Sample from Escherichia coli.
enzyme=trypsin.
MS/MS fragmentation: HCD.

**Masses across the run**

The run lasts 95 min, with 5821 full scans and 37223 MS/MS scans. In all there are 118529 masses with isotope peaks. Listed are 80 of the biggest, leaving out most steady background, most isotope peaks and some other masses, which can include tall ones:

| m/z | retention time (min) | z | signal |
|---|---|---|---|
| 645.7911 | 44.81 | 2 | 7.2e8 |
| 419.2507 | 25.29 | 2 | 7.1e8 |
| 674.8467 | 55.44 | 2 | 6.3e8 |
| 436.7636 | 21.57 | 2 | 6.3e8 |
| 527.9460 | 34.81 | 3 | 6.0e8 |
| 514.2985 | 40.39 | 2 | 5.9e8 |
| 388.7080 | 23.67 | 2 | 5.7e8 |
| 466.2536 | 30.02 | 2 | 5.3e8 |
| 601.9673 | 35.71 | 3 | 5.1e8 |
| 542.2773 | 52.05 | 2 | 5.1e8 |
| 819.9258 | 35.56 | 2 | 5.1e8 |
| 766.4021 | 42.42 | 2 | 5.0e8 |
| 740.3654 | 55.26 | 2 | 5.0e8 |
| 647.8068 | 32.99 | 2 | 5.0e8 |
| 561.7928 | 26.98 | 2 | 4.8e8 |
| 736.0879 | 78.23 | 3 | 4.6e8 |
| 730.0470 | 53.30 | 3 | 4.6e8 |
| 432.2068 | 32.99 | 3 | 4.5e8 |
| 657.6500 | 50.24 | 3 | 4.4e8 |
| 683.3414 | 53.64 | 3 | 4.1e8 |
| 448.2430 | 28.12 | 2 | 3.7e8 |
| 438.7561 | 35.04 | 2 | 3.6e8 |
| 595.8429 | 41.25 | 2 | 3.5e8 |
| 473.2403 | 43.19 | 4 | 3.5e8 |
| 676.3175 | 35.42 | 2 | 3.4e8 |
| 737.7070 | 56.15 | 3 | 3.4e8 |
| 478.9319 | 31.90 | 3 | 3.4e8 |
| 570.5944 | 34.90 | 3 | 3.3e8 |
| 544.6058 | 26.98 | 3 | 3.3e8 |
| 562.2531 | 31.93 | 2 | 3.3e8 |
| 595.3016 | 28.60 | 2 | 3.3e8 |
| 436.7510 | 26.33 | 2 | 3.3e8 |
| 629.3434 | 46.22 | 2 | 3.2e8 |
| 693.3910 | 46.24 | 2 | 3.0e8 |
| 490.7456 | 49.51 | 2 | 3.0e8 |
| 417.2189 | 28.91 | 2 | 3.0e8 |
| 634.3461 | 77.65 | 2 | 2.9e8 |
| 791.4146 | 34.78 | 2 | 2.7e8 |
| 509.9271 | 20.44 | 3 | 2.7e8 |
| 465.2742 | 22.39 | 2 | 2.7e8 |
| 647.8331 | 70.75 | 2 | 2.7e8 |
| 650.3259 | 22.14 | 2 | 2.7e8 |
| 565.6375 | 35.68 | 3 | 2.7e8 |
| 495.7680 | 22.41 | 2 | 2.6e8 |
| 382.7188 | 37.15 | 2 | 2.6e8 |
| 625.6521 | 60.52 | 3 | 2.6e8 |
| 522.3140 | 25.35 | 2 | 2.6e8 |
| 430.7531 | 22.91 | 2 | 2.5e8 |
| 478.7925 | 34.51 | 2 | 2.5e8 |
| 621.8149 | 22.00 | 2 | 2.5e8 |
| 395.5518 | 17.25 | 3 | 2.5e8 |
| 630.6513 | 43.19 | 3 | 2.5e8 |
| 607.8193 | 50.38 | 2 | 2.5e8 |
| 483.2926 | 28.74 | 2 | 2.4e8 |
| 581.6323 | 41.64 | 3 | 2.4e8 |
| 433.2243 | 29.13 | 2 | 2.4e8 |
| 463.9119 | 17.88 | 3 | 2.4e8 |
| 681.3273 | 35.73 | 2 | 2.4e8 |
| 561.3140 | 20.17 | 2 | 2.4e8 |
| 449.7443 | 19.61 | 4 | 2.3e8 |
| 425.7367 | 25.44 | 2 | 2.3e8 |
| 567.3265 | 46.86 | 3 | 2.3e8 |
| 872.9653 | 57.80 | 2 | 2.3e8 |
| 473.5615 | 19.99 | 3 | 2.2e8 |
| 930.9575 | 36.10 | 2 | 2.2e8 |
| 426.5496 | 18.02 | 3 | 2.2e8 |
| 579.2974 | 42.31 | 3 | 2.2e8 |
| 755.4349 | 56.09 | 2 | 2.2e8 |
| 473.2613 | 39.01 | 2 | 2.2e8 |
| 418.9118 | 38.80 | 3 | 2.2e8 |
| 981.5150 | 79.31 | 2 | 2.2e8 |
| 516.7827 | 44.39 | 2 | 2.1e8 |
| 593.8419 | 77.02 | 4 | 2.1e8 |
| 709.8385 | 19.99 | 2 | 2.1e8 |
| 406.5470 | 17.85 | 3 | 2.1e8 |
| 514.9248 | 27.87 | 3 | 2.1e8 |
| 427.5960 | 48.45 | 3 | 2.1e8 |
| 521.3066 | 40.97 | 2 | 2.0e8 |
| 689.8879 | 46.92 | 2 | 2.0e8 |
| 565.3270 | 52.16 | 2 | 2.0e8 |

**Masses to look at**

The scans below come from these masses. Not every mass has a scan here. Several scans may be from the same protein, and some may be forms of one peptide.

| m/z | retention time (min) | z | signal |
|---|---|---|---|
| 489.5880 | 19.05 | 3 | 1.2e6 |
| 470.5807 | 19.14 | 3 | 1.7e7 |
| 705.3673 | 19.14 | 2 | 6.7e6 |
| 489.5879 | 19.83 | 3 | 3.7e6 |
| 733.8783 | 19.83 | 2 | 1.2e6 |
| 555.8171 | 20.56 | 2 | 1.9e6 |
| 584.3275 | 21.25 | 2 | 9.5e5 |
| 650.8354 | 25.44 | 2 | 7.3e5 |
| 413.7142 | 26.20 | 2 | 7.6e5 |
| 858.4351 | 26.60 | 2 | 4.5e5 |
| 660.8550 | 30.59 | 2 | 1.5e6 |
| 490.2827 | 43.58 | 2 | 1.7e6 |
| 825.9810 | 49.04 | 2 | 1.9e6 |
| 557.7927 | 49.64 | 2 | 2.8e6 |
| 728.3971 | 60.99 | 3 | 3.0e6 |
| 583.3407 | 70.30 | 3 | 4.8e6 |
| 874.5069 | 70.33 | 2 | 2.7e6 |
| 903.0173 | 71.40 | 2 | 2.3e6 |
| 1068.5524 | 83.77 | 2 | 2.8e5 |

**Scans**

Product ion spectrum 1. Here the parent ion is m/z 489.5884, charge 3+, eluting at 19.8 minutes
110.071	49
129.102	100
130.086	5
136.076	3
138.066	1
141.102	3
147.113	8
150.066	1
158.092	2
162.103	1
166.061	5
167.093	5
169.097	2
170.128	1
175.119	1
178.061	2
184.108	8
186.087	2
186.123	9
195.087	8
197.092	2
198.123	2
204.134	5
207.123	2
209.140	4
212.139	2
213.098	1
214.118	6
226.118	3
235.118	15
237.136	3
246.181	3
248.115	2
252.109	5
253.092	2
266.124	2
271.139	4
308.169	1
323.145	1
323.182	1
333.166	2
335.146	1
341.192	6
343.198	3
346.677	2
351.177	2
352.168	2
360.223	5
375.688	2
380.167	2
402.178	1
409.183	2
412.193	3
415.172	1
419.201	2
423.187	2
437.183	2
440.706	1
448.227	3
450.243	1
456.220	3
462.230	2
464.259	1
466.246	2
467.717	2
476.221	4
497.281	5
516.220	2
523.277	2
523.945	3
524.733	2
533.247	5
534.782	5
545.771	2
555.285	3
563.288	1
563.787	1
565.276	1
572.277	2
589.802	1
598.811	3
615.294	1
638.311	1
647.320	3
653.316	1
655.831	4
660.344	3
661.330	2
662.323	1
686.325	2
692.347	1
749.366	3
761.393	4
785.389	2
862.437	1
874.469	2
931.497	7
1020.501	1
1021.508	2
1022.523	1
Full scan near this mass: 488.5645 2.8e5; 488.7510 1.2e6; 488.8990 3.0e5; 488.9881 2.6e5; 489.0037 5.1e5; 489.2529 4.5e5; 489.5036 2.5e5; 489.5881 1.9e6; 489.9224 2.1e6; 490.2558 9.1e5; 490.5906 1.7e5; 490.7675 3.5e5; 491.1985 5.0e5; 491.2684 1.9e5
Peak assignments:
y1 +K 147.11
y2 +V 246.18
y3 +N 360.22
y4 +H 497.28
y5 +Y 660.34
y6 +T 761.39
y7 +L 874.47
y8 +G 931.50
y8++ 466.25
y9++ +H 534.78
y10++ +G 563.29
y11++ +A 598.81
y12++ +N 655.83
b2 +[Carbamidomethyl]-VN 271.14
y1-NH3 130.09
y3-NH3 343.20
y11-H2O++ 589.80
y12-NH3++ 647.32
a1 129.10
internal-NA-CO 158.09
internal-GH-CO 167.09
internal-NA 186.09
internal-NV-CO 186.12
internal-GH 195.09
internal-NV 214.12
internal-HN 252.11
internal-AGH 266.12
internal-HGL 308.17
internal-AGHG 323.15
internal-HNV 351.18
internal-NAGH 380.17
internal-TYH 402.18
internal-YHN 415.17
internal-TYHN 516.22
imm(H) 110.07
imm(Y) 136.08
y10++ M+1 563.79
Best hit: [Carbamidomethyl]-VNAGHGLTYHNVK
How sure: 0.90
Other candidates: none
Protein: Pyridoxine 5'-phosphate synthase (pdxJ, P0A795)

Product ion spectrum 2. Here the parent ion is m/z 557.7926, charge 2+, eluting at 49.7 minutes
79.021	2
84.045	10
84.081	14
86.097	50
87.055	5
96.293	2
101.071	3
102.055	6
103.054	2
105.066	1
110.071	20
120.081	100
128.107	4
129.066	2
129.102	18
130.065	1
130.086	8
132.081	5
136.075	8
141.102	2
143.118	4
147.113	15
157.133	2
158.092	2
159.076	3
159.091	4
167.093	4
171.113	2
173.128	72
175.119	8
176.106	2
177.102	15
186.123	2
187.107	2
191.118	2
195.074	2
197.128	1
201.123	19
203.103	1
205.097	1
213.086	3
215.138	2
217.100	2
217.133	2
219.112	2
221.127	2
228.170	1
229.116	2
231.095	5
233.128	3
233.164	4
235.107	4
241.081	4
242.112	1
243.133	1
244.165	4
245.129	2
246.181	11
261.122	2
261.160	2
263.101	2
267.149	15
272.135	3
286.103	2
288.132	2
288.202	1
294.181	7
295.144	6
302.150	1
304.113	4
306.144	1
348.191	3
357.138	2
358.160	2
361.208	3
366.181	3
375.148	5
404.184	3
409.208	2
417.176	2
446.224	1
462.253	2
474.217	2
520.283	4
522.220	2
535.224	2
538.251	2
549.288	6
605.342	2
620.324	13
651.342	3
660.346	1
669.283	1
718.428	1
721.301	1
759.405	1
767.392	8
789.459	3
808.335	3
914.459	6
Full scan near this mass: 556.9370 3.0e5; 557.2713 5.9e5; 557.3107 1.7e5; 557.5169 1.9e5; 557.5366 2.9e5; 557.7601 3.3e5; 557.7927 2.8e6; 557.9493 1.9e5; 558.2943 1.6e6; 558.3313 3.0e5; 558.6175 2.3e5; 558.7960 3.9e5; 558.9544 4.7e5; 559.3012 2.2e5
Peak assignments:
y1 +K 147.11
y2 +V 246.18
y3 +D 361.21
y4 +T 462.25
y5 +S 549.29
y6 +A 620.32
y7 +F 767.39
y8 +F 914.46
b2 +SI 201.12
b3 +F 348.19
y1-H2O 129.10
y1-NH3 130.09
y2-H2O 228.17
y6-NH3++ 302.15
a2 173.13
internal-AS 159.08
internal-FA-CO 191.12
internal-FA 219.11
internal-IF-CO 233.16
internal-IF 261.16
internal-FF-CO 267.15
internal-STD-H2O 286.10
internal-FAS-H2O 288.13
internal-FF 295.14
internal-STD 304.11
internal-FAS 306.14
internal-FFA 366.18
internal-ASTD 375.15
imm(K-NH3) 84.08
imm(L/I) 86.10
imm(F) 120.08
Best hit: SIFFASTDVK
How sure: 0.99
Other candidates: none
Protein: Fatty acid oxidation complex subunit alpha (fadJ, P77399)

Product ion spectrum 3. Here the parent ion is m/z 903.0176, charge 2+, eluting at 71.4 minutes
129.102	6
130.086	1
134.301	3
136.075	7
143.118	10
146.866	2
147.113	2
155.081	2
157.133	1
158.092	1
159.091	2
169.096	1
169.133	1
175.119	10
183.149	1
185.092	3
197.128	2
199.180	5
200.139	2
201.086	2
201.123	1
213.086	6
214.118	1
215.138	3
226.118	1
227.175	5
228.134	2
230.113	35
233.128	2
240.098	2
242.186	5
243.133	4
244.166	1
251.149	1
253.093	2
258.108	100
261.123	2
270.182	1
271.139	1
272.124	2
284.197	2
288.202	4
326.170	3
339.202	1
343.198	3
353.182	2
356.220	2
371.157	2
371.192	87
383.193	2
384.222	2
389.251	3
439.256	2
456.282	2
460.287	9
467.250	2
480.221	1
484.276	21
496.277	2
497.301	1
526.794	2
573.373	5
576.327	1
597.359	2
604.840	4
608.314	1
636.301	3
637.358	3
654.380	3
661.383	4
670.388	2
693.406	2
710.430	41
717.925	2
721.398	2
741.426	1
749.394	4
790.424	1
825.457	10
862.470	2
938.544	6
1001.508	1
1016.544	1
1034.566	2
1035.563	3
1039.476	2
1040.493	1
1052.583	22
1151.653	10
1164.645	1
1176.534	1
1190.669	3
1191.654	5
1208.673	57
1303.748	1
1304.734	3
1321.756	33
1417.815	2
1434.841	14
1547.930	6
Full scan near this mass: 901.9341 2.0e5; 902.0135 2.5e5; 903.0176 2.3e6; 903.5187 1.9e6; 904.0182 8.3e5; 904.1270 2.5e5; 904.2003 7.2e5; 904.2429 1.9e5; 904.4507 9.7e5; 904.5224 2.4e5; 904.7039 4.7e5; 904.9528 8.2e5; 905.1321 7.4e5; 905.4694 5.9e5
Peak assignments:
y1 +R 175.12
y2 +L 288.20
y3 +T 389.25
y4 +A 460.29
y5 +I 573.37
y6 +H 710.43
y7 +D 825.46
y8 +I 938.54
y9 +N 1052.58
y9++ 526.79
y10 +V 1151.65
y10++ 576.33
y11 +G 1208.67
y11++ 604.84
y12 +L 1321.76
y12++ 661.38
y13 +L 1434.84
y13++ 717.93
y14 +L 1547.93
b2 +[Carbamidomethyl]-AE 258.11
b3 +L 371.19
b4 +L 484.28
b5 +L 597.36
b6 +G 654.38
y1-NH3 158.09
y6-NH3 693.41
y9-H2O 1034.57
y9-NH3 1035.56
y11-H2O 1190.67
y11-NH3 1191.65
y12-H2O 1303.75
y12-NH3 1304.73
y13-NH3 1417.82
b2-H2O 240.10
b3-H2O 353.18
a2 230.11
a3 343.20
a4 456.28
internal-TL-H2O 197.13
internal-LL-CO 199.18
internal-NI-CO 200.14
internal-VN 214.12
internal-TL 215.14
internal-LL 227.18
internal-NI 228.13
internal-EL 243.13
internal-HI 251.15
internal-DH 253.09
internal-LGV 270.18
internal-GVN 271.14
internal-LLG 284.20
internal-ELL 356.22
internal-LGVN 384.22
internal-NIDH 480.22
Best hit: [Carbamidomethyl]-AELLLGVNIDHIATLR
How sure: 0.65
Other candidates: none
Protein: Pyridoxine 5'-phosphate synthase (pdxJ, P0A795), if the peptide is right

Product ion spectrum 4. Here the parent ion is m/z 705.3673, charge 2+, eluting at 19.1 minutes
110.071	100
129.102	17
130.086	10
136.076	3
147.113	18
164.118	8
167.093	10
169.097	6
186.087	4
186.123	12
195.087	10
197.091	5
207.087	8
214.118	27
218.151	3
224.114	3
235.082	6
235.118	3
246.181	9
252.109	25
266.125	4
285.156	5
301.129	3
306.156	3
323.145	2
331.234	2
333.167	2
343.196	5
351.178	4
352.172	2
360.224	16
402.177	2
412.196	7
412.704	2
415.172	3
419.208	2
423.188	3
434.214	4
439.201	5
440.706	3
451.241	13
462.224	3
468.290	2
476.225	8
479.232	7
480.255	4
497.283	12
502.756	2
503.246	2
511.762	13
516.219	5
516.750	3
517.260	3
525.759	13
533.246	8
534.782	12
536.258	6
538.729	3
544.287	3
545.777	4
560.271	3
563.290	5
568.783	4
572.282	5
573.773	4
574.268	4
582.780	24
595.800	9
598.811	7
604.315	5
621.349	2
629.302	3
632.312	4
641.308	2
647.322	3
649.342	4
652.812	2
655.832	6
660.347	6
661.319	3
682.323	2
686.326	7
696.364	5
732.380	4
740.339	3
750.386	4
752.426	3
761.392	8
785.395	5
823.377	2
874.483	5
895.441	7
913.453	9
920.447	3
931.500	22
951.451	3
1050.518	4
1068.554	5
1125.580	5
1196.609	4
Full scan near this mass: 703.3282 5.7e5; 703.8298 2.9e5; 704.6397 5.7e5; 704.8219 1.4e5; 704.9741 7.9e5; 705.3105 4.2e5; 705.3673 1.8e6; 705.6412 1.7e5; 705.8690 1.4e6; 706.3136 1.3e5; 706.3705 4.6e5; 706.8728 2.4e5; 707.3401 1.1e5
Compared with scan 1, this peptide measures about 57.02 Da lighter. Shared peaks include that scan's y5, y6, y7, y8, y9++, y10++, y11++ and y12++. Shifted by that mass: that scan's b2 to 214.12.
Peak assignments:
y1 +K 147.11
y2 +V 246.18
y3 +N 360.22
y4 +H 497.28
y5 +Y 660.35
y6 +T 761.39
y7 +L 874.48
y8 +G 931.50
y9 +H 1068.55
y9++ 534.78
y10 +G 1125.58
y10++ 563.29
y11 +A 1196.61
y11++ 598.81
y12++ +N 655.83
b2 +VN 214.12
b3 +A 285.16
b5 +GH 479.23
b6 +G 536.26
b7 +L 649.34
b8 +T 750.39
b9 +Y 913.45
b10 +H 1050.52
b10++ 525.76
b11++ +N 582.78
b12++ +V 632.31
y1-H2O 129.10
y1-NH3 130.09
y3-NH3 343.20
y4-NH3 480.26
y12-NH3++ 647.32
b2-NH3 197.09
b8-H2O 732.38
b9-H2O 895.44
b10-H2O++ 516.75
b11-H2O++ 573.77
b11-NH3++ 574.27
a2 186.12
a5 451.24
a7 621.35
prec-H2O++ 696.36
internal-GH-CO 167.09
internal-NA 186.09
internal-GH 195.09
internal-HN-CO 224.11
internal-HN 252.11
internal-AGH 266.13
internal-YH 301.13
internal-AGHG 323.15
internal-HNV 351.18
internal-TYH 402.18
internal-YHN 415.17
internal-TYHN 516.22
imm(H) 110.07
imm(Y) 136.08
Best hit: VNAGHGLTYHNVK
How sure: 0.99
Other candidates: none
Protein: Pyridoxine 5'-phosphate synthase (pdxJ, P0A795)

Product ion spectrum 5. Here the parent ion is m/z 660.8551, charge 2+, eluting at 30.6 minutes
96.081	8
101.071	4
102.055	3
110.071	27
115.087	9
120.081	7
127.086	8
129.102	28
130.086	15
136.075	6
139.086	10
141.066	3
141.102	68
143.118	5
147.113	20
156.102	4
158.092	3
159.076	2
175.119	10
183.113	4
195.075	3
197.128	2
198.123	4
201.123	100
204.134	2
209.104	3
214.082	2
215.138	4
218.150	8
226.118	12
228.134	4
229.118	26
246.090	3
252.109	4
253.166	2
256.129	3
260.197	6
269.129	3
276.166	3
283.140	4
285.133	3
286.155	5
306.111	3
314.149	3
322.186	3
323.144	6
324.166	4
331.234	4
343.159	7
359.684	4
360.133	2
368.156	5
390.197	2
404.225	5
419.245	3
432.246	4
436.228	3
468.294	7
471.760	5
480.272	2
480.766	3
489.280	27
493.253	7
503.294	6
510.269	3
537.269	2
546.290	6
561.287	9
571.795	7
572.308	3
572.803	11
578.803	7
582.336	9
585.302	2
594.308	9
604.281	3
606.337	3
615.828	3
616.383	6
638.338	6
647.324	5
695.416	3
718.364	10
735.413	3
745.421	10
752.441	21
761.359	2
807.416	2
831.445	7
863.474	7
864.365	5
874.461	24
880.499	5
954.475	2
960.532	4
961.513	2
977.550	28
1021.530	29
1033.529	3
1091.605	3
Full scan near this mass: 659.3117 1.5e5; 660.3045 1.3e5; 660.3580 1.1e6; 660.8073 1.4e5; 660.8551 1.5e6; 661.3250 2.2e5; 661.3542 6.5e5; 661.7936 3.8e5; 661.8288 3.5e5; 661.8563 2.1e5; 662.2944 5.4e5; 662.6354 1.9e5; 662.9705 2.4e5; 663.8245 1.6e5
Peak assignments:
y1 +K 147.11
y2 +L 260.20
y3 +A 331.23
y4 +H 468.29
y5 +N 582.34
y6 +I 695.42
y7 +G 752.44
y8 +Q 880.50
y9 +P 977.55
y9++ 489.28
b2 +DI 229.12
b3 +N 343.16
y1-H2O 129.10
y1-NH3 130.09
y7-NH3 735.41
y8-NH3 863.47
y9-NH3 960.53
y9-NH3++ 480.77
a2 201.12
internal-PQG 283.14
internal-HAL 322.19
internal-NHA 323.14
internal-INHA 436.23
internal-PQGIN 510.27
internal-PQGINH 647.32
imm(Q) 101.07
imm(H) 110.07
Best hit: DINPQGINHALK selected as M+1
How sure: 0.90
Other candidates: none
Protein: Fatty acid oxidation complex subunit alpha (fadJ, P77399)

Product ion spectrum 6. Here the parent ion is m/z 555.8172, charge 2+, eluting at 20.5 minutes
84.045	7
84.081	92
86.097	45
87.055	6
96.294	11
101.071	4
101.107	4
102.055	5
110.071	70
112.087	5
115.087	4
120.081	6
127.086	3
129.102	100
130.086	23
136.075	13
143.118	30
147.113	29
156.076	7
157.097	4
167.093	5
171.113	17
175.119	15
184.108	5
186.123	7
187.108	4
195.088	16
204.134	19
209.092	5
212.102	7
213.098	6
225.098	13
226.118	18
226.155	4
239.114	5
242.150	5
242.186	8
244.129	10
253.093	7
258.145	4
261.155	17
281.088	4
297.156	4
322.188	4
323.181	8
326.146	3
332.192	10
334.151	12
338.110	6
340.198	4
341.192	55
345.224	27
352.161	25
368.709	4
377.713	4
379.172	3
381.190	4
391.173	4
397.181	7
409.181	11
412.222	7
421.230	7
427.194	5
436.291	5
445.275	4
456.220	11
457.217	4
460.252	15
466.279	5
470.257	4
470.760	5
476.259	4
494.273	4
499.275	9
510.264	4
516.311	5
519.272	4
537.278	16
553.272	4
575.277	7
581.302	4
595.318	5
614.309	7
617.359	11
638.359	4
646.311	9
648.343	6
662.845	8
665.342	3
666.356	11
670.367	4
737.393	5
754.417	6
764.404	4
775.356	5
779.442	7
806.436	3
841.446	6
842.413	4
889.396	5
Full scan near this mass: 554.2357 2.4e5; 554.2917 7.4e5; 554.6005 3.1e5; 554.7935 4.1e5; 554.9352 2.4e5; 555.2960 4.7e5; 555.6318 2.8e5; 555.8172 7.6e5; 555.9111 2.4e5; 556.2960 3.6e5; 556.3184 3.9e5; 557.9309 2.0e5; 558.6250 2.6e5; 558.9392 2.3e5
Peak assignments:
y1 +K 147.11
y2 +N 261.16
y3 +A 332.19
y4 +I 445.28
y5 +A 516.31
y6 +T 617.36
y7 +H 754.42
y7++ 377.71
y8 +S 841.45
y8++ 421.23
y9++ +V 470.76
y10++ +G 499.28
b2 +LG 171.11
b5 +VSH 494.27
b6 +T 595.32
b7 +A 666.36
b8 +I 779.44
y1-H2O 129.10
y1-NH3 130.09
y2-NH3 244.13
y7-NH3 737.39
y7-H2O++ 368.71
y8-H2O++ 412.22
b5-H2O 476.26
b7-H2O 648.34
a2 143.12
a3 242.19
a5 466.28
a7 638.36
internal-SHT 326.15
internal-GVSH 381.19
internal-SHTA 397.18
imm(K-NH3) 84.08
imm(L/I) 86.10
imm(N) 87.06
imm(K) 101.11
imm(H) 110.07
Best hit: LGVSHTAIANK
How sure: 0.99
Other candidates: none
Protein: HTH-type transcriptional regulatory protein TyrR (tyrR, P07604)

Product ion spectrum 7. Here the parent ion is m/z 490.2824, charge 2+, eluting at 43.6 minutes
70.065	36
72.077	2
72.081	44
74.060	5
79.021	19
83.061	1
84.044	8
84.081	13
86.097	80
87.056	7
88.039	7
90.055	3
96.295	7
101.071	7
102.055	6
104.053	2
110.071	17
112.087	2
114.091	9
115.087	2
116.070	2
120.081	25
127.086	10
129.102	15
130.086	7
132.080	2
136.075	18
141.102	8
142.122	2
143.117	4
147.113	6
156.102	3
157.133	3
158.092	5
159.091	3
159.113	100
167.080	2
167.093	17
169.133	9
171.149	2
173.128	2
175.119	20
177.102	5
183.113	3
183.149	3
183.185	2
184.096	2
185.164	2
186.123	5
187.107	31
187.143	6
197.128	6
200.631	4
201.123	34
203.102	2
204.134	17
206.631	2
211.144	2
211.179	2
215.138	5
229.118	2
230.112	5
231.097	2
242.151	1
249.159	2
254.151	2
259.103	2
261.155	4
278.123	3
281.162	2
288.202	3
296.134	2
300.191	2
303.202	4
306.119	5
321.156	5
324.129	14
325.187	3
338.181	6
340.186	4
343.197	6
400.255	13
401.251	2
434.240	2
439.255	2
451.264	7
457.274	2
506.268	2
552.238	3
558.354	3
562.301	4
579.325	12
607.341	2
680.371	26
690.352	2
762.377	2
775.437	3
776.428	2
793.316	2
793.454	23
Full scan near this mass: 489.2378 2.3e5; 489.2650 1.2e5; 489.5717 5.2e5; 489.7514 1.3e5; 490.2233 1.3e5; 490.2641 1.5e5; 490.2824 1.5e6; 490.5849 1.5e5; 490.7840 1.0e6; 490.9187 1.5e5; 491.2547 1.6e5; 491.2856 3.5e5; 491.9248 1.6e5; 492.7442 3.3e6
Peak assignments:
y1 +R 175.12
y2 +Y 338.18
y3 +L 451.26
y4 +Q 579.33
y5 +T 680.37
y6 +L 793.45
b2 +SV 187.11
b3 +L 300.19
y1-NH3 158.09
y2-NH3 321.16
y3-NH3 434.24
y4-NH3 562.30
y6-H2O 775.44
y6-NH3 776.43
a2 159.11
internal-LT-CO 187.14
internal-LT-H2O 197.13
internal-LT 215.14
internal-TQ 230.11
internal-QL 242.15
internal-LTQ-H2O 325.19
internal-LTQ 343.20
imm(V) 72.08
imm(T) 74.06
imm(Q-NH3) 84.04
imm(L/I) 86.10
imm(Q) 101.07
imm(R-NH3) 112.09
imm(Y) 136.08
Best hit: SVLTQLYR
How sure: 0.99
Other candidates: none
Protein: HTH-type transcriptional regulatory protein TyrR (tyrR, P07604)

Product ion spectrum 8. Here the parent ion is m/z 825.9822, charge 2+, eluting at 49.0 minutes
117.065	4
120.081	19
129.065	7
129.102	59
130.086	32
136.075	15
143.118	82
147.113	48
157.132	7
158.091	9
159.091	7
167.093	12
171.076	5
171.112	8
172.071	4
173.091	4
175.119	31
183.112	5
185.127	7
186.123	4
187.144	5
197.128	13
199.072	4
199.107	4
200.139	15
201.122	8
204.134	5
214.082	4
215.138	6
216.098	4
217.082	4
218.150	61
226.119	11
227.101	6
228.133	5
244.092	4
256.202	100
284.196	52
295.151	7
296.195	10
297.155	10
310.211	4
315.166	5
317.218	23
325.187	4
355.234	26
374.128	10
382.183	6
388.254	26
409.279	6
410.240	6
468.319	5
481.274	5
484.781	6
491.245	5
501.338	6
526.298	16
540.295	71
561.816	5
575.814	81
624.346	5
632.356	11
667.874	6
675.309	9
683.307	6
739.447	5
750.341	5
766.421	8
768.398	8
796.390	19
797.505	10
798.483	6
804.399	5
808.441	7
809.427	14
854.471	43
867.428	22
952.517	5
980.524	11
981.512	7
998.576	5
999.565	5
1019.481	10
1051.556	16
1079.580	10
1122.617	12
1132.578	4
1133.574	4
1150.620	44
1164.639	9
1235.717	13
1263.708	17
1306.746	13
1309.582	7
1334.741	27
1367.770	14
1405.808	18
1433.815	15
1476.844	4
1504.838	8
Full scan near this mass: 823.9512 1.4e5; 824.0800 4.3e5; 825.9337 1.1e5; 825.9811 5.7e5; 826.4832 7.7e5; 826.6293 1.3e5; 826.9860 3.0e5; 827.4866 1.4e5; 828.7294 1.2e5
Peak assignments:
y1 +K 147.11
y2 +A 218.15
y3 +V 317.22
y4 +A 388.25
y5 +I 501.34
y13 1367.77
b1 +[Carbamidomethyl]-L 171.11
b2 +L 284.20
b3 +A 355.23
b4 +I 468.32
b6 +DR 739.45
b7 +D 854.47
b9 +PQ 1079.58
b9++ 540.30
b10 +A 1150.62
b10++ 575.81
b11 +I 1263.71
b11++ 632.36
b12 +A 1334.74
b12++ 667.87
b13 +V 1433.82
b14 +A 1504.84
y1-H2O 129.10
y1-NH3 130.09
y2-H2O 200.14
y2-NH3 201.12
y10-NH3++ 526.30
a1 143.12
a2 256.20
a11 1235.72
a12 1306.75
a13 1405.81
a14 1476.84
internal-LA-CO 157.13
internal-LA 185.13
internal-PQ 226.12
internal-PQA 297.16
internal-PQAI 410.24
internal-PQAIA 481.27
Best hit: [Carbamidomethyl]-LLAIDRDPQAIAVAK
How sure: 0.75
Other candidates: none
Protein: Ribosomal RNA small subunit methyltransferase H (rsmH, P60391), if the peptide is right

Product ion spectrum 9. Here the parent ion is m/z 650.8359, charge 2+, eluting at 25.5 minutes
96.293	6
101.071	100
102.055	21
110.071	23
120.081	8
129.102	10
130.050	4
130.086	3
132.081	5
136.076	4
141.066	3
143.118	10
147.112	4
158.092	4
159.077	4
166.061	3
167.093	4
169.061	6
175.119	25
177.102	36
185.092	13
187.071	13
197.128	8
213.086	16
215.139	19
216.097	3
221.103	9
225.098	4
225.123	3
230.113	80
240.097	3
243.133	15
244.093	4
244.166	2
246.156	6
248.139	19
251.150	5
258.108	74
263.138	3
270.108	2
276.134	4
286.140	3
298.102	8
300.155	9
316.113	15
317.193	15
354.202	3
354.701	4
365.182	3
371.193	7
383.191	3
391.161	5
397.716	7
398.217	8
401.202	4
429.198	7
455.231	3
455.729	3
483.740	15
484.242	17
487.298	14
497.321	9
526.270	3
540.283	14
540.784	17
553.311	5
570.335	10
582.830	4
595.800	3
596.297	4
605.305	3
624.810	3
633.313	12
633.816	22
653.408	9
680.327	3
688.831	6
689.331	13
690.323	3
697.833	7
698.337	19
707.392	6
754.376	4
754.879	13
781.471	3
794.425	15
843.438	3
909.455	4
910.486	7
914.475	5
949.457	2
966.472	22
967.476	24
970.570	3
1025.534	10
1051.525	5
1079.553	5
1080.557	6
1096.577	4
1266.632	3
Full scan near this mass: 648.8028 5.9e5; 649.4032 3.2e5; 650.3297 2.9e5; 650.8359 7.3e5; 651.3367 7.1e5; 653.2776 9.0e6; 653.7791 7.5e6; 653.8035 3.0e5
Peak assignments:
y1 +K 147.11
y2 +P 244.17
y4 +PR 497.32
y6 +GV 653.41
y7 +Q 781.47
y9 +DE 1025.53
y10 +A 1096.58
b2 +[Carbamidomethyl]-FA 276.13
b3 +D 391.16
y1-H2O 129.10
y1-NH3 130.09
y10-NH3 1079.55
y10-NH3++ 540.28
a1 177.10
a2 248.14
imm(Q) 101.07
imm(E) 102.06
imm(F) 120.08
y10-NH3++ M+1 540.78
y10-NH3 M+1 1080.56
Best hit: [Carbamidomethyl]-FADEQGVPRPK
How sure: 0.35
Other candidates: none
Protein: HTH-type transcriptional regulatory protein TyrR (tyrR, P07604), if the peptide is right

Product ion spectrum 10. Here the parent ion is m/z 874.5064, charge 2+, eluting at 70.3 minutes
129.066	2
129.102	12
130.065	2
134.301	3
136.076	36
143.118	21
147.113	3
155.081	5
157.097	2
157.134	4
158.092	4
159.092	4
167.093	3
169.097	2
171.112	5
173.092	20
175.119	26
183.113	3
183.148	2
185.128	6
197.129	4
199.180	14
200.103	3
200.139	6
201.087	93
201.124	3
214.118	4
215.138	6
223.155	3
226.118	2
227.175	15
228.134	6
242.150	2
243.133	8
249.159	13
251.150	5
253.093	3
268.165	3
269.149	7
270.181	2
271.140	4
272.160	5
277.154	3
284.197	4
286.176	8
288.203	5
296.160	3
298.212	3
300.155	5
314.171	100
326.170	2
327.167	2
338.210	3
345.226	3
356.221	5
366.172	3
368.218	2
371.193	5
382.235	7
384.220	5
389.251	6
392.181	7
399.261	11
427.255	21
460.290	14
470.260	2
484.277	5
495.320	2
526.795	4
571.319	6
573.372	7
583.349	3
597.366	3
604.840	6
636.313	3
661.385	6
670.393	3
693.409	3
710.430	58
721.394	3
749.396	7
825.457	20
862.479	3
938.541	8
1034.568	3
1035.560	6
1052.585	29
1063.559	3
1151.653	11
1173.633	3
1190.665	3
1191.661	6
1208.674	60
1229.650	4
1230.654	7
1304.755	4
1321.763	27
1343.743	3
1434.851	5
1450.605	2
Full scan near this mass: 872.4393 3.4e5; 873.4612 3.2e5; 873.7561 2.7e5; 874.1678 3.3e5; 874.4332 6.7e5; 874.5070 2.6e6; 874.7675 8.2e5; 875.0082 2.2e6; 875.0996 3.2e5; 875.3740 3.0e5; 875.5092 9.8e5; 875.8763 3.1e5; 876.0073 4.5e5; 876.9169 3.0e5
Peak assignments:
y1 +R 175.12
y2 +L 288.20
y3 +T 389.25
y4 +A 460.29
y5 +I 573.37
y6 +H 710.43
y7 +D 825.46
y8 +I 938.54
y9 +N 1052.59
y9++ 526.80
y10 +V 1151.65
y11 +G 1208.67
y11++ 604.84
y12 +L 1321.76
y12++ 661.39
y13 +L 1434.85
b2 +AE 201.09
b3 +L 314.17
b4 +L 427.26
b6 +LG 597.37
y1-NH3 158.09
y6-NH3 693.41
y9-H2O 1034.57
y9-NH3 1035.56
y11-H2O 1190.67
b3-H2O 296.16
a2 173.09
a3 286.18
a4 399.26
internal-GV-CO 129.10
internal-LG-CO 143.12
internal-GV 157.10
internal-IA-CO 157.13
internal-LG 171.11
internal-IA 185.13
internal-TL-H2O 197.13
internal-LL-CO 199.18
internal-NI-CO 200.14
internal-VN 214.12
internal-TL 215.14
internal-HI-CO 223.16
internal-LL 227.18
internal-NI 228.13
internal-EL 243.13
internal-HI 251.15
internal-DH 253.09
internal-LGV 270.18
internal-GVN 271.14
internal-LLG 284.20
Best hit: AELLLGVNIDHIATLR
How sure: 0.99
Other candidates: none
Protein: Pyridoxine 5'-phosphate synthase (pdxJ, P0A795)

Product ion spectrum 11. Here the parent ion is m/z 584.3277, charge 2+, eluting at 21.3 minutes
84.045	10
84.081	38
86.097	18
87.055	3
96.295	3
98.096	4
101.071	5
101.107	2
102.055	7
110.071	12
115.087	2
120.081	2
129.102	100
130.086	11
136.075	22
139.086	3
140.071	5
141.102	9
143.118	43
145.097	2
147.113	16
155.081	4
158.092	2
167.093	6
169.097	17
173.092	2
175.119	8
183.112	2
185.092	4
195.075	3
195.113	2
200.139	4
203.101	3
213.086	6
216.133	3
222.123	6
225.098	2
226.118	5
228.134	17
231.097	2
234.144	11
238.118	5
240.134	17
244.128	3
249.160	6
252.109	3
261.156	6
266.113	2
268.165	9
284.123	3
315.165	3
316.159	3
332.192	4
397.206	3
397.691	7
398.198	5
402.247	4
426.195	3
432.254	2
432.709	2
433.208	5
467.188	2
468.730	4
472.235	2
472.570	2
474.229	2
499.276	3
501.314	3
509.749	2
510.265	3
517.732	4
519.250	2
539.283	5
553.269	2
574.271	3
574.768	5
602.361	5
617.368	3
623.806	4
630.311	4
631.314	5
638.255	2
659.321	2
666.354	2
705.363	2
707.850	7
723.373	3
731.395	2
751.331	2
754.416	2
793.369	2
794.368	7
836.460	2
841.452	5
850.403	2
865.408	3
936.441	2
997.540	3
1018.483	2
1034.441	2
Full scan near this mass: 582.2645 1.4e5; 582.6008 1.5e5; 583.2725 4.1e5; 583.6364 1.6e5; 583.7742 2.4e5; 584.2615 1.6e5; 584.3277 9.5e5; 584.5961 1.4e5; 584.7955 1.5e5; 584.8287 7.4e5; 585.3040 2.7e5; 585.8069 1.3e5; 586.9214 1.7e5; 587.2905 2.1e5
Compared with scan 6, this peptide measures about 57.02 Da heavier. Recurring here: that scan's y1, y2, y3, y7, y8 and y10++. Shifted by that mass: that scan's b2 to 228.13, b7 to 723.37, b8 to 836.46.
Peak assignments:
y1 +K 147.11
y2 +N 261.16
y3 +A 332.19
y7 754.42
y8 +S 841.45
y10 +GV 997.54
y10++ 499.28
b2 +[Carbamidomethyl]-LG 228.13
b7 723.37
b8 +I 836.46
y1-H2O 129.10
y1-NH3 130.09
y2-NH3 244.13
y3-NH3 315.17
b7-H2O 705.36
a1 143.12
a2 200.14
imm(K-NH3) 84.08
imm(L/I) 86.10
imm(N) 87.06
imm(K) 101.11
imm(H) 110.07
Best hit: [Carbamidomethyl]-LGVSHTAIANK
How sure: 0.85
Other candidates: none
Protein: HTH-type transcriptional regulatory protein TyrR (tyrR, P07604)

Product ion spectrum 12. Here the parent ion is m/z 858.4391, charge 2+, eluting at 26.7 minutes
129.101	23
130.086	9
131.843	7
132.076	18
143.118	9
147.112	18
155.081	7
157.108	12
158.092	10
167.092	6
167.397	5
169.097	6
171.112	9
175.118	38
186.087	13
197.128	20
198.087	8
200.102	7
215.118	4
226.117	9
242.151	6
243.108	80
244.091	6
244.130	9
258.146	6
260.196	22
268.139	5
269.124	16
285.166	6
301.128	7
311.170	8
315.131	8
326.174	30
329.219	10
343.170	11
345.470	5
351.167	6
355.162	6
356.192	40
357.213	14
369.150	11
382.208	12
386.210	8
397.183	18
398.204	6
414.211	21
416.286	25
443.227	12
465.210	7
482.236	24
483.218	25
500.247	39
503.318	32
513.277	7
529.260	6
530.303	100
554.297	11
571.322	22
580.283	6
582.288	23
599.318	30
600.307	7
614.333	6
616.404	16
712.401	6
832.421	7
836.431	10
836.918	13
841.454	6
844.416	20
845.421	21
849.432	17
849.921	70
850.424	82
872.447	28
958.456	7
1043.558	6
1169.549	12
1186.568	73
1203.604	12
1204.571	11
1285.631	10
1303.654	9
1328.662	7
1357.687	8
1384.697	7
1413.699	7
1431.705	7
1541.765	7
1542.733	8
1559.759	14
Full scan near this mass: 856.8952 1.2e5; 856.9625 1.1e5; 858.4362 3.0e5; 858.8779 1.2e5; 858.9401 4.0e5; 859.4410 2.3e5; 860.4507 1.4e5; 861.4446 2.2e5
Peak assignments:
y1 +R 175.12
y5 530.30
y9 872.45
y12 +TTE 1203.60
y14 +EV 1431.71
y15 +Q 1559.76
b2 +RQ 285.17
b3 +E 414.21
b4 +V 513.28
b5 +T 614.33
b7 +TE 844.42
b9 +GG 958.46
b11 +LD 1186.57
b12 +V 1285.63
b14 +AG 1413.70
b15 +Q 1541.77
y1-H2O 157.11
y1-NH3 158.09
y3-NH3 343.17
y15-NH3 1542.73
b2-NH3 268.14
b3-NH3 397.18
b11-NH3 1169.55
a3 386.21
prec-H2O++ 849.43
prec-NH3++ 849.92
internal-EGG 244.09
internal-VAGQ 356.19
b7 M+1 845.42
prec-NH3++ M+1 850.42
Best hit: RQEVTTEGGLDVAGQR
How sure: 0.99
Other candidates: none
Protein: Pyridoxine 5'-phosphate synthase (pdxJ, P0A795)

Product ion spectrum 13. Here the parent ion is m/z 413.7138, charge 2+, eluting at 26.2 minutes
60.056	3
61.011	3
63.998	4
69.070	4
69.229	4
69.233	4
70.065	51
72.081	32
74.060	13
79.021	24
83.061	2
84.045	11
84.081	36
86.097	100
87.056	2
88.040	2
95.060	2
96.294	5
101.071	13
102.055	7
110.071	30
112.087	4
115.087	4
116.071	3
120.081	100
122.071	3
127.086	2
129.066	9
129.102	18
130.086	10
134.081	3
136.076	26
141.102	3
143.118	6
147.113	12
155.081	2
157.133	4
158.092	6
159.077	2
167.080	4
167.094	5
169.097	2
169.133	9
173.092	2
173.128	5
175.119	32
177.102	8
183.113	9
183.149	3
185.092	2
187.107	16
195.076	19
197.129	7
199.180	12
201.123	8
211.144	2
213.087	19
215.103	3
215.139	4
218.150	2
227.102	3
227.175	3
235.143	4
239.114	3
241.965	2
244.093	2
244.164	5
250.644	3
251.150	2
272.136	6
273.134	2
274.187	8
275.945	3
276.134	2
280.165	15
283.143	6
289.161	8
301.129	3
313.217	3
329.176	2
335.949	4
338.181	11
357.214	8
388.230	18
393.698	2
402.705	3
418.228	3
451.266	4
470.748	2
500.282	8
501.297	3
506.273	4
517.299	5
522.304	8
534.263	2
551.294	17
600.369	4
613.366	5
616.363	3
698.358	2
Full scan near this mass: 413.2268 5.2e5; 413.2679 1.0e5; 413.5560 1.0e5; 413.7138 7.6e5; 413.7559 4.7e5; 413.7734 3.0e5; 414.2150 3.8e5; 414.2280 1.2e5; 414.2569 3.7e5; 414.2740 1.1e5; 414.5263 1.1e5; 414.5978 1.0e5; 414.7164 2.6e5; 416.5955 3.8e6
Peak assignments:
y1 +R 175.12
y2 +N 289.16
y3 +V 388.23
y4 +Y 551.29
y5 +F 698.36
b2 +AG 129.07
b3 +F 276.13
y1-NH3 158.09
y2-NH3 272.14
y4-NH3 534.26
a2 101.07
imm(V) 72.08
imm(N) 87.06
imm(R-NH3) 112.09
imm(F) 120.08
imm(Y) 136.08
Best hit: AGFYVNR
How sure: 0.99
Other candidates: none
Protein: Fatty acid oxidation complex subunit alpha (fadJ, P77399)

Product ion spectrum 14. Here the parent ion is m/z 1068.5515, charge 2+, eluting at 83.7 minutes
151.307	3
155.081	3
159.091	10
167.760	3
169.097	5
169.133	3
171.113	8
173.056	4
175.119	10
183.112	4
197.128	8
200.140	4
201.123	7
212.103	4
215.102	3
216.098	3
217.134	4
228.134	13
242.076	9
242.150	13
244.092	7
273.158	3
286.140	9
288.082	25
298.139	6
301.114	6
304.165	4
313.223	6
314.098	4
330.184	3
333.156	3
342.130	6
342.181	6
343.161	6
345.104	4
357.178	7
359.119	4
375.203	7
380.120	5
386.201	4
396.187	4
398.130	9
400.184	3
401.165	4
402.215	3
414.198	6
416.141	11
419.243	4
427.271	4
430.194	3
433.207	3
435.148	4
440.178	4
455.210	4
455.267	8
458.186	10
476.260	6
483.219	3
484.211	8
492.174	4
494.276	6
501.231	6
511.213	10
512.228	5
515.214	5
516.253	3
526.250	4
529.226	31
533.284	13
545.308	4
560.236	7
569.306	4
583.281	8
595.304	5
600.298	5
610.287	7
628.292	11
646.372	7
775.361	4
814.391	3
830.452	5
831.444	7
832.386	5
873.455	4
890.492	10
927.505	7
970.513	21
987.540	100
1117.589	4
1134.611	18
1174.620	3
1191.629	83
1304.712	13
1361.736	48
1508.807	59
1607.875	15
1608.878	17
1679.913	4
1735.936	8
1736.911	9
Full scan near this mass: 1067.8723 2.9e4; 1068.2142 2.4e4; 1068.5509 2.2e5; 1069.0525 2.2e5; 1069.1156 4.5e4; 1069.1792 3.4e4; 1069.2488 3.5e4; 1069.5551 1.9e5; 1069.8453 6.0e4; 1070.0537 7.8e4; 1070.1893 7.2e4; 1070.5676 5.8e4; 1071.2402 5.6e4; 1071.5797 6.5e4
Peak assignments:
y1 +R 175.12
y3 +PF 419.24
y4 +G 476.26
y5 +G 533.28
y6 +L 646.37
y8 +PF 890.49
y9 +P 987.54
y10 +F 1134.61
y11 +G 1191.63
y12 +I 1304.71
y13 +G 1361.74
y14 +F 1508.81
y15 +V 1607.88
y17 +GA 1735.94
b2 +DG 173.06
b3 +D 288.08
b4 +I 401.17
b5 +G 458.19
b6 +A 529.23
b7 +V 628.29
b8 +F 775.36
b9 +G 832.39
y3-NH3 402.22
y5-NH3 516.25
y8-NH3 873.46
y9-NH3 970.51
y10-NH3 1117.59
y16-NH3++ 831.44
b5-H2O 440.18
b6-H2O 511.21
b7-H2O 610.29
a5 430.19
a6 501.23
a7 600.30
internal-GP 155.08
internal-IG 171.11
internal-GGP 212.10
internal-GAV 228.13
internal-IGA 242.15
internal-GDI 286.14
internal-VFG 304.17
internal-FPP 342.18
internal-GDIG 343.16
internal-DIGA 357.18
internal-GAVF 375.20
internal-PPFL 455.27
internal-PPFLGG 569.31
y15 M+1 1608.88
Best hit: DGDIGAVFGIGFPPFLGGPFR
How sure: 0.99
Other candidates: none
Protein: Fatty acid oxidation complex subunit alpha (fadJ, P77399)

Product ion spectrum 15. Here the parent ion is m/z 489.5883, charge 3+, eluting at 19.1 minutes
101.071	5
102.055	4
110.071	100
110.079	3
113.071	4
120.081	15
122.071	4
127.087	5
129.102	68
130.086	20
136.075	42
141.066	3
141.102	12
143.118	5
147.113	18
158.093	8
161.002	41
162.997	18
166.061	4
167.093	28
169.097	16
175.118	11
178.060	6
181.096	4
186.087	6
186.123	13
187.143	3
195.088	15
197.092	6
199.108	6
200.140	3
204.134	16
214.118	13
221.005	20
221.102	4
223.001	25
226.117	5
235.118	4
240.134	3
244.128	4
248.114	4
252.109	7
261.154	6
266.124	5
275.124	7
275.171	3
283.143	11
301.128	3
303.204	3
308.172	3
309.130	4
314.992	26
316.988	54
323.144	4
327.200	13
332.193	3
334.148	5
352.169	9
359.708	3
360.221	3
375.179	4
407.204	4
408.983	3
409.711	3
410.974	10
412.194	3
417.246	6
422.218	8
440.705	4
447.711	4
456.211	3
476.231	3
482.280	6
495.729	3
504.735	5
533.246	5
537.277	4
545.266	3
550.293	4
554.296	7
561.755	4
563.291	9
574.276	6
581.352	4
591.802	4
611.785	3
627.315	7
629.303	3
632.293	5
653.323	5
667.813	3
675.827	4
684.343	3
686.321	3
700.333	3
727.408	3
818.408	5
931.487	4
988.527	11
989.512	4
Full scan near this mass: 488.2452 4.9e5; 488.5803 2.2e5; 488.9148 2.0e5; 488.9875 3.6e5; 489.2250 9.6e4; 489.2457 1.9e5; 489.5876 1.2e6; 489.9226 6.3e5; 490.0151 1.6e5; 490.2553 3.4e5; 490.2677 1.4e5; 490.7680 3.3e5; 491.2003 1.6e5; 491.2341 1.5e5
Compared with scan 4, this peptide measures about 57.02 Da heavier. Recurring here: that scan's b2, y1 and y3. Shifted by that mass, divided by the ion's charge: that scan's y4 to 554.30, y6 to 818.41, y7 to 931.49, y8 to 988.53, y9++ to 563.29.
Peak assignments:
y1 +K 147.11
y3 +NV 360.22
y4 +H[Carbamidomethyl] 554.30
y6 +TY 818.41
y6++ 409.71
y7 +L 931.49
y8 +G 988.53
y9++ +H 563.29
y10++ +G 591.80
y11++ +A 627.32
y12++ +N 684.34
b2 +VN 214.12
y1-H2O 129.10
y1-NH3 130.09
y4-NH3 537.28
y5-NH3 700.33
y12-NH3++ 675.83
b2-NH3 197.09
b10-H2O++ 545.27
a2 186.12
internal-GHG 252.11
internal-AGH 266.12
internal-HGL 308.17
internal-AGHG 323.14
imm(H) 110.07
imm(Y) 136.08
Best hit: VNAGHGLTYH[Carbamidomethyl]NVK
How sure: 0.55
Other candidates: none
Protein: Pyridoxine 5'-phosphate synthase (pdxJ, P0A795), if the peptide is right

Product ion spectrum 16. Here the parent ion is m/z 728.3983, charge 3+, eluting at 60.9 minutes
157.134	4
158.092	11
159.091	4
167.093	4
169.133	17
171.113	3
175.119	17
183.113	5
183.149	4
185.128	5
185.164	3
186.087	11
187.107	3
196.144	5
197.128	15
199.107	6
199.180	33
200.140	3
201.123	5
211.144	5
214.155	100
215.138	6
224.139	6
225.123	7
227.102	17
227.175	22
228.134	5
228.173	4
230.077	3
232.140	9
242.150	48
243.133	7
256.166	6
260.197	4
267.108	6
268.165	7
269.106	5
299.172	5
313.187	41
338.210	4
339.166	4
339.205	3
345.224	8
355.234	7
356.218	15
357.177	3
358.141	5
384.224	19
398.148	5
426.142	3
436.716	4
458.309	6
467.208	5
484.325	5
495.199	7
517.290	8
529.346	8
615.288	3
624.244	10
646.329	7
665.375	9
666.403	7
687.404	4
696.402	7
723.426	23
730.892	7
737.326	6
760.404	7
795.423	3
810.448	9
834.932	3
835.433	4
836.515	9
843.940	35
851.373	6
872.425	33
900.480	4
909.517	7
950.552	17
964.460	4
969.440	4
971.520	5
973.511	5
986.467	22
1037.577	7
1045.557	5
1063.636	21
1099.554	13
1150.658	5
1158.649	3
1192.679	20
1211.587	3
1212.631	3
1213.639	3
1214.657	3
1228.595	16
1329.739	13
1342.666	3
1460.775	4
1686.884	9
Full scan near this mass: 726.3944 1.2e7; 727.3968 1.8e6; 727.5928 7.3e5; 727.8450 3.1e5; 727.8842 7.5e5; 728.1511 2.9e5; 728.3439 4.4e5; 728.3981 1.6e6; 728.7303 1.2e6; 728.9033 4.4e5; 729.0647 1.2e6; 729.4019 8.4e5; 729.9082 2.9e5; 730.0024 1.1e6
Peak assignments:
y1 +R 175.12
y2 +G 232.14
y3 +I 345.22
y4 +I 458.31
y5 +A 529.35
y6 +H 666.40
y7 +G 723.43
y8 +I 836.52
y9 +N 950.55
y10 +L 1063.64
y11 +E 1192.68
y12 +H 1329.74
y12++ 665.38
y15 +PEM 1686.88
y15++ 843.94
y16++ +I 900.48
y18++ +AA 971.52
b2 +[Carbamidomethyl]-AI 242.15
b3 +A 313.19
b4 +A 384.22
y1-NH3 158.09
y15-H2O++ 834.93
y15-NH3++ 835.43
b2-H2O 224.14
a2 214.16
internal-IA-CO 157.13
internal-IG 171.11
internal-IP-CO 183.15
internal-IA 185.13
internal-PE-CO 199.11
internal-II-CO 199.18
internal-LN-CO 200.14
internal-IP 211.14
internal-EL-CO 215.14
internal-EL-H2O 225.12
internal-PE 227.10
internal-II 227.18
internal-LN 228.13
internal-EL 243.13
internal-IAA 256.17
internal-HE 267.11
internal-MH 269.11
internal-ELN-H2O 339.17
internal-AIIG 355.23
internal-ELN 357.18
internal-PEM 358.14
internal-EMH 398.15
internal-PEMH 495.20
internal-PEMHE 624.24
internal-PEMHEL 737.33
Best hit: [Carbamidomethyl]-AIAAIPEMHELNIGHAIIGR
How sure: 0.70
Other candidates: none
Protein: Pyridoxine 5'-phosphate synthase (pdxJ, P0A795), if the peptide is right

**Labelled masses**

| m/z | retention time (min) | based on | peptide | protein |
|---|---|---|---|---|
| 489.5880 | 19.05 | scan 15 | VNAGHGLTYH[Carbamidomethyl]NVK (uncertain) | pdxJ, if the peptide is right |
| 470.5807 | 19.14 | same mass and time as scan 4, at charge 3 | VNAGHGLTYHNVK | pdxJ |
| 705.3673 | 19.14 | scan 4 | VNAGHGLTYHNVK | pdxJ |
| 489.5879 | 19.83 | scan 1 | [Carbamidomethyl]-VNAGHGLTYHNVK | pdxJ |
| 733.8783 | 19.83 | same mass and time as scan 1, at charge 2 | [Carbamidomethyl]-VNAGHGLTYHNVK | pdxJ |
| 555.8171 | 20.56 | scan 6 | LGVSHTAIANK | tyrR |
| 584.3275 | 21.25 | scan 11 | [Carbamidomethyl]-LGVSHTAIANK | tyrR |
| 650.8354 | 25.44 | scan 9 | [Carbamidomethyl]-FADEQGVPRPK (only a guess) | tyrR, if the peptide is right |
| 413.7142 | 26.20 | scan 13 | AGFYVNR | fadJ |
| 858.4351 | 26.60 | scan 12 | RQEVTTEGGLDVAGQR | pdxJ |
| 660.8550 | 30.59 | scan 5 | DINPQGINHALK selected as M+1 | fadJ |
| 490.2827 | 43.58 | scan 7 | SVLTQLYR | tyrR |
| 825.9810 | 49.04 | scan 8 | [Carbamidomethyl]-LLAIDRDPQAIAVAK (uncertain) | rsmH, if the peptide is right |
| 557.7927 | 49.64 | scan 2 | SIFFASTDVK | fadJ |
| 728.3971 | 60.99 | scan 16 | [Carbamidomethyl]-AIAAIPEMHELNIGHAIIGR (uncertain) | pdxJ, if the peptide is right |
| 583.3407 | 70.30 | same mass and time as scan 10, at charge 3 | AELLLGVNIDHIATLR | pdxJ |
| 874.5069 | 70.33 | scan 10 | AELLLGVNIDHIATLR | pdxJ |
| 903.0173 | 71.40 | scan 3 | [Carbamidomethyl]-AELLLGVNIDHIATLR (uncertain) | pdxJ, if the peptide is right |
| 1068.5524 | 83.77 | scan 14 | DGDIGAVFGIGFPPFLGGPFR | fadJ |

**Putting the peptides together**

- Scans 1, 4, 10 and 12: 3 peptides of Pyridoxine 5'-phosphate synthase (pdxJ, P0A795). These scans cover residues 2-17, 98-113 and 189-201 of its 243 residues. Scans 3, 15 and 16 may belong here too.
- Scans 2, 5, 13 and 14: 4 peptides of Fatty acid oxidation complex subunit alpha (fadJ, P77399). These scans cover residues 287-296, 339-350, 491-497 and 644-664 of its 714 residues.
- Scans 6, 7 and 11: 2 peptides of HTH-type transcriptional regulatory protein TyrR (tyrR, P07604). These scans cover residues 471-478 and 490-500 of its 513 residues. Scan 9 may belong here too.